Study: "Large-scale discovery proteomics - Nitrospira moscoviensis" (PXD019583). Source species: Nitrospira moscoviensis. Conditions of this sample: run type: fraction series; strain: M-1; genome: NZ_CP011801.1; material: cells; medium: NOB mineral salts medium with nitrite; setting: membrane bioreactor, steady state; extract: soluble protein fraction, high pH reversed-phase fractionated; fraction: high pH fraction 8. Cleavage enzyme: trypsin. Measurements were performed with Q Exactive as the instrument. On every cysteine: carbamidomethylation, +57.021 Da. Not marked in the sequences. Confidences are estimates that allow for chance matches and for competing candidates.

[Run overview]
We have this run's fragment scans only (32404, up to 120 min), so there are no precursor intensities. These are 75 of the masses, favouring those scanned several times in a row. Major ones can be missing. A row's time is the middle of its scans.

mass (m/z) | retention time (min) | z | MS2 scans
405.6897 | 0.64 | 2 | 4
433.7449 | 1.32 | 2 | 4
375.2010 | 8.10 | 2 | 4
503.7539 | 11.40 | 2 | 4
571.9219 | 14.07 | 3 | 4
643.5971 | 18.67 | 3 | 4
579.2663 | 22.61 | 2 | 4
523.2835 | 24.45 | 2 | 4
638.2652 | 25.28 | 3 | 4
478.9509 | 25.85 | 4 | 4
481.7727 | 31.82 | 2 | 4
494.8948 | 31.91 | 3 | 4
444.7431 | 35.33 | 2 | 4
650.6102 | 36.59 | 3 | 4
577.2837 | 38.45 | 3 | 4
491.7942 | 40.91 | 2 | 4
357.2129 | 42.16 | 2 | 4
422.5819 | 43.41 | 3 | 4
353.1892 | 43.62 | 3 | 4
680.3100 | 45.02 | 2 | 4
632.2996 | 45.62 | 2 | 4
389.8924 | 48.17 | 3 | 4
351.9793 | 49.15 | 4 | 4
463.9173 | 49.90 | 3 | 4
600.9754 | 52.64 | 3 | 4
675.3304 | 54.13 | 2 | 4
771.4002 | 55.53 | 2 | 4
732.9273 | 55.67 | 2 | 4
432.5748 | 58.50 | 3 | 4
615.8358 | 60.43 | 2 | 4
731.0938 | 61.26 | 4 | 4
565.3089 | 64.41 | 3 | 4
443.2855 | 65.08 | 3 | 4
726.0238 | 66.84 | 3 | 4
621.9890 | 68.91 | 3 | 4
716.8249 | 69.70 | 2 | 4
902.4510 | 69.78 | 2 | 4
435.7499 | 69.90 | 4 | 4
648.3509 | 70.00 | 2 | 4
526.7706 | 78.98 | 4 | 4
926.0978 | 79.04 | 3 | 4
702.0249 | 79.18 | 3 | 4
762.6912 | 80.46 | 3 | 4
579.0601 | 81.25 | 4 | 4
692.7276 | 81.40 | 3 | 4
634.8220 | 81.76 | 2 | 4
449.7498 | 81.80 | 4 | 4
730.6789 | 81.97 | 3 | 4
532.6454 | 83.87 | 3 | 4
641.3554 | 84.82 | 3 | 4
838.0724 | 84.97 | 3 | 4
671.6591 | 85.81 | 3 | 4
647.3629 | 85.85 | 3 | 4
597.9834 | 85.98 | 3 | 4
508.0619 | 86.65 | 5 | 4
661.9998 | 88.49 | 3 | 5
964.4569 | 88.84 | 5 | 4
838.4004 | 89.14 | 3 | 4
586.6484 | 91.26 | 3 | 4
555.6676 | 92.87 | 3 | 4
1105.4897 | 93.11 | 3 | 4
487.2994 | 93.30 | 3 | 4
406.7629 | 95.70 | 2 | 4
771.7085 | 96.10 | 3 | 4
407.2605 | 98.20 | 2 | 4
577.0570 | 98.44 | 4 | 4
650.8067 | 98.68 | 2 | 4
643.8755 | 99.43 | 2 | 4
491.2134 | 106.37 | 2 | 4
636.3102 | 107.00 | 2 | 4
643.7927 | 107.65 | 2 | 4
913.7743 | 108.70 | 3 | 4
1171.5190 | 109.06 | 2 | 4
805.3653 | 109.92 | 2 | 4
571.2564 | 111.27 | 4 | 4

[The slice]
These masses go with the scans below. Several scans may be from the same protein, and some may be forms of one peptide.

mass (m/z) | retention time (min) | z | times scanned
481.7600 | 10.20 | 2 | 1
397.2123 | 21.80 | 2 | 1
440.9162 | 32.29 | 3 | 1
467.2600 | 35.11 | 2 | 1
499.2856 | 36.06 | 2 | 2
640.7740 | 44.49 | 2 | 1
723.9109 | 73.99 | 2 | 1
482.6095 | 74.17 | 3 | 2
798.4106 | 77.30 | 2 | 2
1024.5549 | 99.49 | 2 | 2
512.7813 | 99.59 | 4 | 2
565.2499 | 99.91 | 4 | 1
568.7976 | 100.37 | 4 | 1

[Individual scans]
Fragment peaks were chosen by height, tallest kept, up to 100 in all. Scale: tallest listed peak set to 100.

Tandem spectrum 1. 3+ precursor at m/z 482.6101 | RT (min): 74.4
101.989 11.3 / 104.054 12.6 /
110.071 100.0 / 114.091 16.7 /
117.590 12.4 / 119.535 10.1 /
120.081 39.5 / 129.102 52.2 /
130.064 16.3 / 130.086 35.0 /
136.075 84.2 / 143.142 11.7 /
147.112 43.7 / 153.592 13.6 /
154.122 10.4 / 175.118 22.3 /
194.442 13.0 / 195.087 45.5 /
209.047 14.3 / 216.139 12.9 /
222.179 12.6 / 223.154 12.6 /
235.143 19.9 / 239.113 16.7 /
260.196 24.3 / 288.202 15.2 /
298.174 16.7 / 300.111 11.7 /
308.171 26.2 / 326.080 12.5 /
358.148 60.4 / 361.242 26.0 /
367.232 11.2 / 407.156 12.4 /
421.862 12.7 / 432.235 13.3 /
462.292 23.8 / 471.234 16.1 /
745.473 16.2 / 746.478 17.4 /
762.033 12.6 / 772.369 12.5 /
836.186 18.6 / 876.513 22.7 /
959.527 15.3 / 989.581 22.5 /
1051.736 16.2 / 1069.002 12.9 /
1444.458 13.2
Fragment ions:
147.112	y1
260.196	y2
361.242	y3
462.292	y4
745.473	y7
876.513	y8
129.102	y1-H2O
130.086	y1-NH3
235.143	a2
308.171	internal-GHL
358.148	internal-YGH
471.234	internal-YGHL
104.054	imm(M)
110.071	imm(H)
136.075	imm(Y)
Peptide: VYGHLMGLLTTLK
Estimated confidence: firm, 99%
From: Argininosuccinate lyase (argH, A0A0K2G7A4)

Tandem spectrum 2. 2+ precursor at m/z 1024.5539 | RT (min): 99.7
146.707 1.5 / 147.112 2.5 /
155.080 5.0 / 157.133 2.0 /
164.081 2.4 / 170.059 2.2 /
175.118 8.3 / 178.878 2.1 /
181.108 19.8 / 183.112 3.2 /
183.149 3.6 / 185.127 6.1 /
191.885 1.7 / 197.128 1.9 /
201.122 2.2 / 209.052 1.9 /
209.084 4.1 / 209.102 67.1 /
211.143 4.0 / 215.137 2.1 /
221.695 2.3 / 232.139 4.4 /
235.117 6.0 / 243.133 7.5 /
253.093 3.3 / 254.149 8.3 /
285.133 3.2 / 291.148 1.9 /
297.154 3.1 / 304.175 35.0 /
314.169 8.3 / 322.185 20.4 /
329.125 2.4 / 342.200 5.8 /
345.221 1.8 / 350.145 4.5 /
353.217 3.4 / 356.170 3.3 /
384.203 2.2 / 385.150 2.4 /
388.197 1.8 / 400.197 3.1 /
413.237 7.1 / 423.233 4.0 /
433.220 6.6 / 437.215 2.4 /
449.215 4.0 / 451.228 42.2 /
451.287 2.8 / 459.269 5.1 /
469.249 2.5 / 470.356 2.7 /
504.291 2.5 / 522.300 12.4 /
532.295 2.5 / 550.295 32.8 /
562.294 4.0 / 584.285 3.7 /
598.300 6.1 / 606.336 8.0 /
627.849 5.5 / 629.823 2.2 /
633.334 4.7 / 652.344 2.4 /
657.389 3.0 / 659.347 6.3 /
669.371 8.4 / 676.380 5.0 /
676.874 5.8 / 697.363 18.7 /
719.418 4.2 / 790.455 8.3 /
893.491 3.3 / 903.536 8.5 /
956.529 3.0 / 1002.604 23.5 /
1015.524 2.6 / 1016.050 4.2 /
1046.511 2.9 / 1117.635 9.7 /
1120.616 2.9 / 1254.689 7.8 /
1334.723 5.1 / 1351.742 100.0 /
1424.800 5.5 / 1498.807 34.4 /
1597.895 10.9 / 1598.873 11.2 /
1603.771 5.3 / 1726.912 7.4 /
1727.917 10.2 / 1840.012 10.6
Fragment ions:
175.118	y1
232.139	y2
345.221	y3
459.269	y4
606.336	y5
719.418	y6
790.455	y7
903.536	y8
1002.604	y9
1117.635	y10
1254.689	y11
627.849	y11++
1351.742	y12
676.380	y12++
1498.807	y13
1597.895	y14
1726.912	y15
1840.012	y16
209.102	b2
322.185	b3
451.228	b4
550.295	b5
697.363	b6
1046.511	b9
629.823	b11++
1334.723	y12-NH3
304.175	b3-H2O
433.220	b4-H2O
181.108	a2
423.233	a4
522.300	a5
669.371	a6
1016.050	parent-NH3++
157.133	internal-AL-CO
185.127	internal-AL
215.137	internal-LE-CO
235.117	internal-PH
243.133	internal-LE
253.093	internal-HD
314.169	internal-ALE
342.200	internal-LEV
350.145	internal-PHD
413.237	internal-ALEV
449.215	internal-PHDV
562.294	internal-PHDVL
633.334	internal-PHDVLA
1727.917	y15 M+1
Peptide: HALEVFPHDVLALFNLGR
Estimated confidence: firm, 99%
From: Uncharacterized protein (NITMOv2_3620, A0A0K2GHC3)

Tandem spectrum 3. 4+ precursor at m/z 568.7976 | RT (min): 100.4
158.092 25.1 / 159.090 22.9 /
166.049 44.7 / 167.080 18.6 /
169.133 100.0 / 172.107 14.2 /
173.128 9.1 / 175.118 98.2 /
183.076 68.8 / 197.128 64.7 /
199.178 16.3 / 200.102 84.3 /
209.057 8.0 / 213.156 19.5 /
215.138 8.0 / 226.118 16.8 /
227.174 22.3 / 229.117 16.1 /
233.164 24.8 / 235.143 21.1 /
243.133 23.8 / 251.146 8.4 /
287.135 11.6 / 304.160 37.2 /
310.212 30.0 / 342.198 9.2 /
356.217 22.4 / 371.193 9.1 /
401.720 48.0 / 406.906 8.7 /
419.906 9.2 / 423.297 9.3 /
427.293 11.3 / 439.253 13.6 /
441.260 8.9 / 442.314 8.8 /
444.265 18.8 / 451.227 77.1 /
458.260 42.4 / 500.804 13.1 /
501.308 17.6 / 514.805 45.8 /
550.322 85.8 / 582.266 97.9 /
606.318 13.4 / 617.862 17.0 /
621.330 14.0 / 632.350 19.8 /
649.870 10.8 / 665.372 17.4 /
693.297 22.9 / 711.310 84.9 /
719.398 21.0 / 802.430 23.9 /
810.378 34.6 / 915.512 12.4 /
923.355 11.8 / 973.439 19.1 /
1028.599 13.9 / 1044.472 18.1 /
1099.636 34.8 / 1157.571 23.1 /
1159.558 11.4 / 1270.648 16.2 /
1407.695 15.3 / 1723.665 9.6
Fragment ions:
175.118	y1
304.160	y2
451.227	y3
226.118	y3++
582.266	y4
711.310	y5
810.378	y6
973.439	y7
1044.472	y8
1157.571	y9
1270.648	y10
1407.695	y11
200.102	b2
649.870	b12++
158.092	y1-NH3
287.135	y2-NH3
693.297	y5-H2O
183.076	b2-NH3
172.107	a2
169.133	internal-PV-CO
197.128	internal-PV
199.178	internal-LL-CO
213.156	internal-VL
227.174	internal-LL
229.117	internal-VE
310.212	internal-PVL
665.372	internal-PVLFAH
Peptide: AQPVLFAHHLLAYVEMFER isolated at M+1
Estimated confidence: firm, 99%
From: Argininosuccinate lyase (argH, A0A0K2G7A4)

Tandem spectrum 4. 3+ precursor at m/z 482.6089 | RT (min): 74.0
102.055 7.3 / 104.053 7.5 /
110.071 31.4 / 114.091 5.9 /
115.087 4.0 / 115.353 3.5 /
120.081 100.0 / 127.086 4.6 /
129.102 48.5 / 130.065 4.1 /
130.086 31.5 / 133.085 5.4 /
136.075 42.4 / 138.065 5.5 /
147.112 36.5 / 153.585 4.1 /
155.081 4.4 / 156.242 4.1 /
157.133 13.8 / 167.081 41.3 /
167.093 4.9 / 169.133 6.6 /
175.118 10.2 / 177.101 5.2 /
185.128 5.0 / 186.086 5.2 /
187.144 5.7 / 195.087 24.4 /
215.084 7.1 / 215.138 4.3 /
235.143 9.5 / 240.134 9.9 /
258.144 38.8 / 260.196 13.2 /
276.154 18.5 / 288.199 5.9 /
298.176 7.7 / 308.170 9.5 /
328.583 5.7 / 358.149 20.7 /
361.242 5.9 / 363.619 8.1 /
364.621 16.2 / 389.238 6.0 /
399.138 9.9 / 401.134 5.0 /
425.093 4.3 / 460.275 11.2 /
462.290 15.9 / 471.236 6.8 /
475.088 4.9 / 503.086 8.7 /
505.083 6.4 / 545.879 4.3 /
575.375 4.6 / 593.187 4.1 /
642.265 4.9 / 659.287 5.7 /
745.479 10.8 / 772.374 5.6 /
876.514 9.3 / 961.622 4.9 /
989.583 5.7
The same precursor as scan 1 and at about the same time. Shared peaks include that scan's y1, y2, y3, y4, y7 and y8.
Fragment ions:
147.112	y1
260.196	y2
361.242	y3
462.290	y4
575.375	y5
745.479	y7
876.514	y8
129.102	y1-H2O
130.086	y1-NH3
235.143	a2
308.170	internal-GHL
358.149	internal-YGH
471.236	internal-YGHL
104.053	imm(M)
110.071	imm(H)
136.075	imm(Y)
Peptide: VYGHLMGLLTTLK
Estimated confidence: firm, 99%
From: Argininosuccinate lyase (argH, A0A0K2G7A4)

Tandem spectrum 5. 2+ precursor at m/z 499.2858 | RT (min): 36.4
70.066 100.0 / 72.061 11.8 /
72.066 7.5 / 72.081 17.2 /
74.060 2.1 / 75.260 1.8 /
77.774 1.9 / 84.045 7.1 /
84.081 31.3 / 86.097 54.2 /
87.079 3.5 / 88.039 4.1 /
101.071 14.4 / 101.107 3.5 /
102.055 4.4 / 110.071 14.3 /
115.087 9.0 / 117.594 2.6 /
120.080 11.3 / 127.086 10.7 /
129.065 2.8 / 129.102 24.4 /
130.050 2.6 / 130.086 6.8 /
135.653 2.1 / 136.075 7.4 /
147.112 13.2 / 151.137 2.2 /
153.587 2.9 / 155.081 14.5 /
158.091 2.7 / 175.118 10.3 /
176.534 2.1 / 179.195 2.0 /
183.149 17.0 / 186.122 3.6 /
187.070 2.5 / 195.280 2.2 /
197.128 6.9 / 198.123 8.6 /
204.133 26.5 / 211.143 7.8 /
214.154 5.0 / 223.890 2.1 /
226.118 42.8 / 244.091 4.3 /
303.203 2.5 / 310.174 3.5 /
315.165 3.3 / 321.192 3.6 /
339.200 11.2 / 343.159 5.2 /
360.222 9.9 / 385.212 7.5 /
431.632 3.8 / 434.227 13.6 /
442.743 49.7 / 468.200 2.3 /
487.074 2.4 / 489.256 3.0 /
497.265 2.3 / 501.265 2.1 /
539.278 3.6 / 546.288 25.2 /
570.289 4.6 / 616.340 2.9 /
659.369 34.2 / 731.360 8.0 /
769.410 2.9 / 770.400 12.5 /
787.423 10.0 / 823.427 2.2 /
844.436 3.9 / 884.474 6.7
Fragment ions:
147.112	y1
204.133	y2
303.203	y3
360.222	y4
546.288	y6
659.369	y7
787.423	y8
884.474	y9
442.743	y9++
211.143	b2
339.200	b3
129.102	y1-H2O
130.086	y1-NH3
186.122	y2-H2O
769.410	y8-H2O
770.400	y8-NH3
385.212	y8-H2O++
434.227	y9-NH3++
321.192	b3-H2O
183.149	a2
187.070	internal-GE
198.123	internal-PQ-CO
226.118	internal-PQ
244.091	internal-GEG
343.159	internal-GEGV
70.066	imm(P)
72.081	imm(V)
84.045	imm(E-H2O)
84.081	imm(K-NH3)
86.097	imm(L/I)
101.071	imm(Q)
101.107	imm(K)
102.055	imm(E)
Peptide: LPQIGEGVGK
Estimated confidence: firm, 99%
From: Sec-independent protein translocase protein TatA (tatA, A0A0K2G6Z2)

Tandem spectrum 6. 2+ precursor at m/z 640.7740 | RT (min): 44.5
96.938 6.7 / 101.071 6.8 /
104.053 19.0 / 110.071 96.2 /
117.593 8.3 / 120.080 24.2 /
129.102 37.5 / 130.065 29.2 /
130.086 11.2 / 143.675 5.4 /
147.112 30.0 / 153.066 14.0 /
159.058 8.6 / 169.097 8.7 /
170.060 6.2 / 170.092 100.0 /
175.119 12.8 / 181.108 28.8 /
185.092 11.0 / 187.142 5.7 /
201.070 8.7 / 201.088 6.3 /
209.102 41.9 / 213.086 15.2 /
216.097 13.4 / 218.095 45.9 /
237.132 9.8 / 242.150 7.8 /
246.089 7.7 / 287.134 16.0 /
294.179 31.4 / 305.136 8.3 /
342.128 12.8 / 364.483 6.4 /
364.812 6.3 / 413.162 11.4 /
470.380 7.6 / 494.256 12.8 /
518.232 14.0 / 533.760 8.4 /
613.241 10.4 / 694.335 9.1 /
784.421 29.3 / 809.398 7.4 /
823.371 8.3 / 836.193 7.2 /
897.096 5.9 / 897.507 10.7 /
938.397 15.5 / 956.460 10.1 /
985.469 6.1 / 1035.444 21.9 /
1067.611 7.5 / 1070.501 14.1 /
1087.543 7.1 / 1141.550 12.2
Fragment ions:
147.112	y1
294.179	y2
494.256	y4
694.335	y6
823.371	y7
938.397	y8
1035.444	y9
518.232	y9++
246.089	b2
129.102	y1-H2O
130.086	y1-NH3
218.095	a2
342.128	internal-PDE
413.162	internal-PDEA
613.241	internal-PDEAEA
104.053	imm(M)
120.080	imm(F)
Peptide: NMPDEAEAEFK
Estimated confidence: firm, 99%
From: Uncharacterized protein (NITMOv2_3620, A0A0K2GHC3)

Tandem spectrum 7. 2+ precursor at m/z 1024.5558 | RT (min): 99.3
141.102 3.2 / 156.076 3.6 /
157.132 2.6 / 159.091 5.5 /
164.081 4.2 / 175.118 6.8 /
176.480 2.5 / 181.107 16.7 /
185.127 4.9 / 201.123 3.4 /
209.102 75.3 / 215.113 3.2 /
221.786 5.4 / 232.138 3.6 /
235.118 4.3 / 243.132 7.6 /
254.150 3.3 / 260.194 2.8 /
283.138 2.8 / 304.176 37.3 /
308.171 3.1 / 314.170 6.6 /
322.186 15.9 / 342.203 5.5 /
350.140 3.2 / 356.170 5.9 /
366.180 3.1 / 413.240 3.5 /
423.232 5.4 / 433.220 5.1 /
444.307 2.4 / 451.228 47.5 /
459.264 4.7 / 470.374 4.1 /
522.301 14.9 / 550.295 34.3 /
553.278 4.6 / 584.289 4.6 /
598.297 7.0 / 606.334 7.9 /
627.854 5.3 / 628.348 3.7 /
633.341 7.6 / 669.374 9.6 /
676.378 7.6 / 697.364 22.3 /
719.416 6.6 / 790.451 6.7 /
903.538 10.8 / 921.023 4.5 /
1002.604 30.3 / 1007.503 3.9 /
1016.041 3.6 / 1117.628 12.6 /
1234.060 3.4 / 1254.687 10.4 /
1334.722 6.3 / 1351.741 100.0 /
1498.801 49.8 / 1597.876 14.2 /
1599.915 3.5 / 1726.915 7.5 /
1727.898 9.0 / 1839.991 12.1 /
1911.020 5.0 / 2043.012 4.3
Same precursor as scan 2 and at about the same time. Recurring here: that scan's y11, y11++, y12, y12++, y13, y14, y15 and y16.
Fragment ions:
175.118	y1
232.138	y2
459.264	y4
606.334	y5
719.416	y6
790.451	y7
903.538	y8
1002.604	y9
1117.628	y10
1254.687	y11
627.854	y11++
1351.741	y12
676.378	y12++
1498.801	y13
1597.876	y14
1726.915	y15
1839.991	y16
1911.020	y17
209.102	b2
322.186	b3
451.228	b4
550.295	b5
697.364	b6
215.113	y2-NH3
1334.722	y12-NH3
304.176	b3-H2O
433.220	b4-H2O
181.107	a2
423.232	a4
522.301	a5
1016.041	parent-NH3++
157.132	internal-AL-CO
185.127	internal-AL
235.118	internal-PH
243.132	internal-LE
314.170	internal-ALE
342.203	internal-LEV
413.240	internal-ALEV
Peptide: HALEVFPHDVLALFNLGR
Estimated confidence: firm, 99%
From: Uncharacterized protein (NITMOv2_3620, A0A0K2GHC3)

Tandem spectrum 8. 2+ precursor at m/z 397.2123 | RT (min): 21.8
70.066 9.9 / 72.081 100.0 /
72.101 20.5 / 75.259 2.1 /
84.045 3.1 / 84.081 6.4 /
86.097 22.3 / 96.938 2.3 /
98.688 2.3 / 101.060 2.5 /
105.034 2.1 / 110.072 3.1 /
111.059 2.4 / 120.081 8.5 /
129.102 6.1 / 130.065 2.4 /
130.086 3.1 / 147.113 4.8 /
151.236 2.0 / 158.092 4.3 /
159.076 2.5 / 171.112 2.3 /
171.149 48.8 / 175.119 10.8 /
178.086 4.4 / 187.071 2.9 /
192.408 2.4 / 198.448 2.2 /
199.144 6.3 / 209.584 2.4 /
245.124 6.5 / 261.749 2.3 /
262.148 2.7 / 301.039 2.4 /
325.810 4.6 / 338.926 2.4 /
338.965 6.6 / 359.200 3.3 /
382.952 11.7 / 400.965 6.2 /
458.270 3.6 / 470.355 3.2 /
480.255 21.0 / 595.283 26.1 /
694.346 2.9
Fragment ions:
175.119	y1
262.148	y2
480.255	y4
595.283	y5
694.346	y6
199.144	b2
158.092	y1-NH3
245.124	y2-NH3
171.149	a2
159.076	internal-DA-CO
187.071	internal-DA
72.081	imm(V)
120.081	imm(F)
Peptide: VVDAFSR
Estimated confidence: firm, 99%
From: GTP cyclohydrolase 1 (folE, A0A0K2GHX1)

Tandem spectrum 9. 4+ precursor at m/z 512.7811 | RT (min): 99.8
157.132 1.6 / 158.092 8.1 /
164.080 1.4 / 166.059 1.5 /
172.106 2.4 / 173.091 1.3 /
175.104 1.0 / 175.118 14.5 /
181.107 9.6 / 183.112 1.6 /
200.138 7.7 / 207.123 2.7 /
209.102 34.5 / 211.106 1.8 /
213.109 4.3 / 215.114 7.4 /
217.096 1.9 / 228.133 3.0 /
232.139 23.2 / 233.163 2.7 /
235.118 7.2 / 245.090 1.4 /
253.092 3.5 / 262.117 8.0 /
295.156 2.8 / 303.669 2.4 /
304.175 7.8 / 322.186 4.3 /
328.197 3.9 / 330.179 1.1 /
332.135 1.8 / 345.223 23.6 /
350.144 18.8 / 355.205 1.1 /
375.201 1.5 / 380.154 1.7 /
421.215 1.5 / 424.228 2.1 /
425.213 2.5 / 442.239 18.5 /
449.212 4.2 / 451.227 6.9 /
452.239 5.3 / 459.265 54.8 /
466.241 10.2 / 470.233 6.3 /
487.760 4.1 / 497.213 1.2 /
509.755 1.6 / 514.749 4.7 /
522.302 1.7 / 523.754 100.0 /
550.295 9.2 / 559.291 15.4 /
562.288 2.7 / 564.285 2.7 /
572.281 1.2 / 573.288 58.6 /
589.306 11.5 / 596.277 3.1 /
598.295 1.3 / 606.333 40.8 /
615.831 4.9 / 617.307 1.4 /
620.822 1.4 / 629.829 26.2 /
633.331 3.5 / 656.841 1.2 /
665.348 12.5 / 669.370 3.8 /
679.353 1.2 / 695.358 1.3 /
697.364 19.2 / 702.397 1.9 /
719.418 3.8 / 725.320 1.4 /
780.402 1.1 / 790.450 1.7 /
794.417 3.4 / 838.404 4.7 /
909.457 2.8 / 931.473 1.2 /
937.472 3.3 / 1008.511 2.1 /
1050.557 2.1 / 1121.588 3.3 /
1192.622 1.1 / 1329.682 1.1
The same neutral mass as scan 7, at another charge. Recurring here: that scan's b5, b6, y1, y2, y4, y5, y6 and y7.
Fragment ions:
175.118	y1
232.139	y2
345.223	y3
459.265	y4
606.333	y5
303.669	y5++
719.418	y6
790.450	y7
209.102	b2
322.186	b3
451.227	b4
550.295	b5
697.364	b6
794.417	b7
931.473	b8
466.241	b8++
523.754	b9++
573.288	b10++
629.829	b11++
1329.682	b12
665.348	b12++
158.092	y1-NH3
215.114	y2-NH3
328.197	y3-NH3
442.239	y4-NH3
589.306	y5-NH3
295.156	y5-NH3++
304.175	b3-H2O
679.353	b6-H2O
514.749	b9-H2O++
564.285	b10-H2O++
620.822	b11-H2O++
181.107	a2
522.302	a5
669.370	a6
200.138	internal-NL-CO
207.123	internal-PH-CO
228.133	internal-NL
235.118	internal-PH
253.092	internal-HD
262.117	internal-FN
350.144	internal-PHD
375.201	internal-LFN
449.212	internal-PHDV
497.213	internal-FPHD
633.331	internal-PHDVLA
Peptide: HALEVFPHDVLALFNLGR
Estimated confidence: firm, 99%
From: Uncharacterized protein (NITMOv2_3620, A0A0K2GHC3)

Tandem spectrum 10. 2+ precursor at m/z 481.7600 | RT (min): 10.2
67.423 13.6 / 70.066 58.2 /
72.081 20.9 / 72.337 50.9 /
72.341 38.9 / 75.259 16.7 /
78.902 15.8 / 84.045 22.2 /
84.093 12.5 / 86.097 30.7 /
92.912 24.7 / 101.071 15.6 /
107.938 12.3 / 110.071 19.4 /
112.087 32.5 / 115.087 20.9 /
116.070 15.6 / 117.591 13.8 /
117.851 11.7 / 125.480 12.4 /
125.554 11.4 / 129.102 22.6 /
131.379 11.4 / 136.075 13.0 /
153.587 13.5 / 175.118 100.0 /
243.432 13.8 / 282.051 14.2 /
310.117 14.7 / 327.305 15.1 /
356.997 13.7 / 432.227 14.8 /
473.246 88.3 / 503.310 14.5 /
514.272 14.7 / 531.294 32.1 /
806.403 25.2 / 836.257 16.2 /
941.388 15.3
Fragment ions:
175.118	y1
806.403	y6
432.227	b3
531.294	b4
514.272	b4-NH3
503.310	a4
473.246	parent-NH3++
72.081	imm(V)
84.045	imm(E-H2O)
101.071	imm(Q)
112.087	imm(R-NH3)
Peptide: RFQVQER
Estimated confidence: good, 95%
From: GTP cyclohydrolase 1 (folE, A0A0K2GHX1)

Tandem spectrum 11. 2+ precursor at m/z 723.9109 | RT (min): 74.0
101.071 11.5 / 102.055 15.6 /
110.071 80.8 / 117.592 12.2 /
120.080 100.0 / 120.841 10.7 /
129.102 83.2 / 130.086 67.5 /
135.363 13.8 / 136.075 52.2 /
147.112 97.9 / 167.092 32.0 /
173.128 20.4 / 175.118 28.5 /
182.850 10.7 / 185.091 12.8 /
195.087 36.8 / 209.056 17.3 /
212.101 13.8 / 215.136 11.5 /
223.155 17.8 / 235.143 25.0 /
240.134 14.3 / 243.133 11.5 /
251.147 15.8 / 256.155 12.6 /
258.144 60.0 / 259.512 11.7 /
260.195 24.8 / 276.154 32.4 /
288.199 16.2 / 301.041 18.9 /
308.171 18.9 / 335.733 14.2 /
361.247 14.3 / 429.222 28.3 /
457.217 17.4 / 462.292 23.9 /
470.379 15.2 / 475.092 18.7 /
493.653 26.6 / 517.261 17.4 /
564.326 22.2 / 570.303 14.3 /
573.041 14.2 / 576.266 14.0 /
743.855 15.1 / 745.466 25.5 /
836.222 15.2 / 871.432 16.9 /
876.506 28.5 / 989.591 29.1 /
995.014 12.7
Fragment ions:
147.112	y1
260.195	y2
361.247	y3
462.292	y4
876.506	y8
989.591	y9
457.217	b4
570.303	b5
129.102	y1-H2O
130.086	y1-NH3
335.733	y6-H2O++
235.143	a2
429.222	a4
308.171	internal-GHL
110.071	imm(H)
136.075	imm(Y)
Peptide: VYGHLMGLLTTLK isolated at M+1
Estimated confidence: firm, 99%
From: Argininosuccinate lyase (argH, A0A0K2G7A4)

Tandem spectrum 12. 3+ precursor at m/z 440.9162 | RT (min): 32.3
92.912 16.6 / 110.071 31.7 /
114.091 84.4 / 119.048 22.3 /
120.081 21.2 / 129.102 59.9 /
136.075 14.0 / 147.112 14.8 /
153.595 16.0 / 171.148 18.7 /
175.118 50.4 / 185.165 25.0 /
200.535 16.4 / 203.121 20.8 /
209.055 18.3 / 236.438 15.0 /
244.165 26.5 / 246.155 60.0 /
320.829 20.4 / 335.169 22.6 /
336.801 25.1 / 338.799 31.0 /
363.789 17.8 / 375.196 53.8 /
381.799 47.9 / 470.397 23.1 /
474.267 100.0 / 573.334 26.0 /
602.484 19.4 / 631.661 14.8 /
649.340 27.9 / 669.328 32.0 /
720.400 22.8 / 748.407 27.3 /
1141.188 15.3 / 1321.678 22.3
Fragment ions:
175.118	y1
246.155	y2
375.196	y3
474.267	y4
573.334	y5
649.340	b7
748.407	b8
110.071	imm(H)
Peptide: LNAHGVGVVVEAR
Estimated confidence: firm, 99%
From: GTP cyclohydrolase 1 (folE, A0A0K2GHX1)

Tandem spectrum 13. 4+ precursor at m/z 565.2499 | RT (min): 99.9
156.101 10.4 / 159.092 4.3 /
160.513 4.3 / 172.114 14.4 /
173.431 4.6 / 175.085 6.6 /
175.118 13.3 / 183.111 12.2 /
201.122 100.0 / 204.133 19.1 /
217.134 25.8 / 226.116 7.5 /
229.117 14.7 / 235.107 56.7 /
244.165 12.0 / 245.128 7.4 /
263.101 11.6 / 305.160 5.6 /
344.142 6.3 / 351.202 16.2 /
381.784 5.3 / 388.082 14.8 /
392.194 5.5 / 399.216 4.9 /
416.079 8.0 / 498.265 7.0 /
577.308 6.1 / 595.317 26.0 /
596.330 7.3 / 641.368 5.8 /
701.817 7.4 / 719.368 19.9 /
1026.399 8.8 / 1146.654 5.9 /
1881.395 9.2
Fragment ions:
204.133	y2
351.202	y3
498.265	y4
595.317	y5
701.817	y11++
229.117	b2
344.142	b3
201.122	a2
392.194	internal-PFF
Peptide: DIDFFSMCEHHMLPFFGK
Estimated confidence: good, 90%
From: GTP cyclohydrolase 1 (folE, A0A0K2GHX1)

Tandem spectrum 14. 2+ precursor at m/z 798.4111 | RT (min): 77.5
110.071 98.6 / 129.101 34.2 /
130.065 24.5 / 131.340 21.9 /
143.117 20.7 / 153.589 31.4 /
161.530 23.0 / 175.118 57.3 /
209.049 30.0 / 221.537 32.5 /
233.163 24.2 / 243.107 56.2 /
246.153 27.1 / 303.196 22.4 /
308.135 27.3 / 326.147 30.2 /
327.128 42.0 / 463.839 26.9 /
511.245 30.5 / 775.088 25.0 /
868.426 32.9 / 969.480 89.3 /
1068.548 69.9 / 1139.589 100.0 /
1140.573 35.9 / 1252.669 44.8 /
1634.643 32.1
Fragment ions:
175.118	y1
868.426	y8
969.480	y9
1068.548	y10
1139.589	y11
1252.669	y12
243.107	b2
326.147	b3-H2O
327.128	b3-NH3
511.245	b5-NH3
Peptide: QNTIAVTSSMLGAFR
Estimated confidence: firm, 99%
From: GTP cyclohydrolase 1 (folE, A0A0K2GHX1)

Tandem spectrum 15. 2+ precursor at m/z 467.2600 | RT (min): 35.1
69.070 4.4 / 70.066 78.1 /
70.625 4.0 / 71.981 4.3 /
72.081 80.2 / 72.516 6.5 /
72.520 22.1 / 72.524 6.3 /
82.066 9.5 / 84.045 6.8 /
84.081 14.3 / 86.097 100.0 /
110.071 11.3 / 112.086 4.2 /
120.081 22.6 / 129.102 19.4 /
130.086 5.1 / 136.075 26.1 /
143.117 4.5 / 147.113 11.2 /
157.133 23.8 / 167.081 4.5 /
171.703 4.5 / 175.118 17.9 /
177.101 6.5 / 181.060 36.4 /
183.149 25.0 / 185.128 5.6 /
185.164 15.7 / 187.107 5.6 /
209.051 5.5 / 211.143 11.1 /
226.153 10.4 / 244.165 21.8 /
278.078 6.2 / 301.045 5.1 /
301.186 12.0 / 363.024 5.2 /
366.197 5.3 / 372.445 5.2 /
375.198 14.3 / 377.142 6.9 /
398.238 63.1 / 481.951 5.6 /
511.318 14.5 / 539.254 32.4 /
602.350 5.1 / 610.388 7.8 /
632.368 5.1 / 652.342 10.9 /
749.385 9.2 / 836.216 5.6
Fragment ions:
175.118	y1
539.254	y4
652.342	y5
749.385	y6
375.198	y6++
185.128	b2
366.197	y6-H2O++
157.133	a2
70.066	imm(P)
86.097	imm(L/I)
112.086	imm(R-NH3)
136.075	imm(Y)
Peptide: ALPLSYNR
Estimated confidence: firm, 98%
From: Argininosuccinate lyase (argH, A0A0K2G7A4)

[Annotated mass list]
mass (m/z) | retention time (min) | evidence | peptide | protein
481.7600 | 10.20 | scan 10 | RFQVQER | folE
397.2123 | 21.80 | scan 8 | VVDAFSR | folE
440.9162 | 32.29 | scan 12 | LNAHGVGVVVEAR | folE
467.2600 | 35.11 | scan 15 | ALPLSYNR | argH
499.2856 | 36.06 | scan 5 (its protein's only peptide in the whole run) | LPQIGEGVGK | tatA (rests on one peptide)
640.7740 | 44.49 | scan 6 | NMPDEAEAEFK | Uncharacterized protein (A0A0K2GHC3)
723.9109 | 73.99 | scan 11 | VYGHLMGLLTTLK isolated at M+1 | argH
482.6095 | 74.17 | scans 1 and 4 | VYGHLMGLLTTLK | argH
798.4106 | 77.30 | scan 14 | QNTIAVTSSMLGAFR | folE
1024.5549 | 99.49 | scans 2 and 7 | HALEVFPHDVLALFNLGR | Uncharacterized protein (A0A0K2GHC3)
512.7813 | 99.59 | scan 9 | HALEVFPHDVLALFNLGR | Uncharacterized protein (A0A0K2GHC3)
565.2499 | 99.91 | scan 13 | DIDFFSMCEHHMLPFFGK | folE
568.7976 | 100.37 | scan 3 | AQPVLFAHHLLAYVEMFER isolated at M+1 | argH

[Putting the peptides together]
- Scans 1, 3, 4, 11 and 15: 3 peptides of Argininosuccinate lyase (argH, A0A0K2G7A4). These scans cover residues 172-190 and 311-331 of its 469 residues.
- Scans 2, 6, 7 and 9: 2 peptides of Uncharacterized protein (NITMOv2_3620, A0A0K2GHC3). These scans cover residues 100-128 of its 270 residues.
- Scans 8, 10, 12, 13 and 14: 5 peptides of GTP cyclohydrolase 1 (folE, A0A0K2GHX1). These scans cover residues 93-110, 130-143, 156-168 and 180-194 of its 216 residues.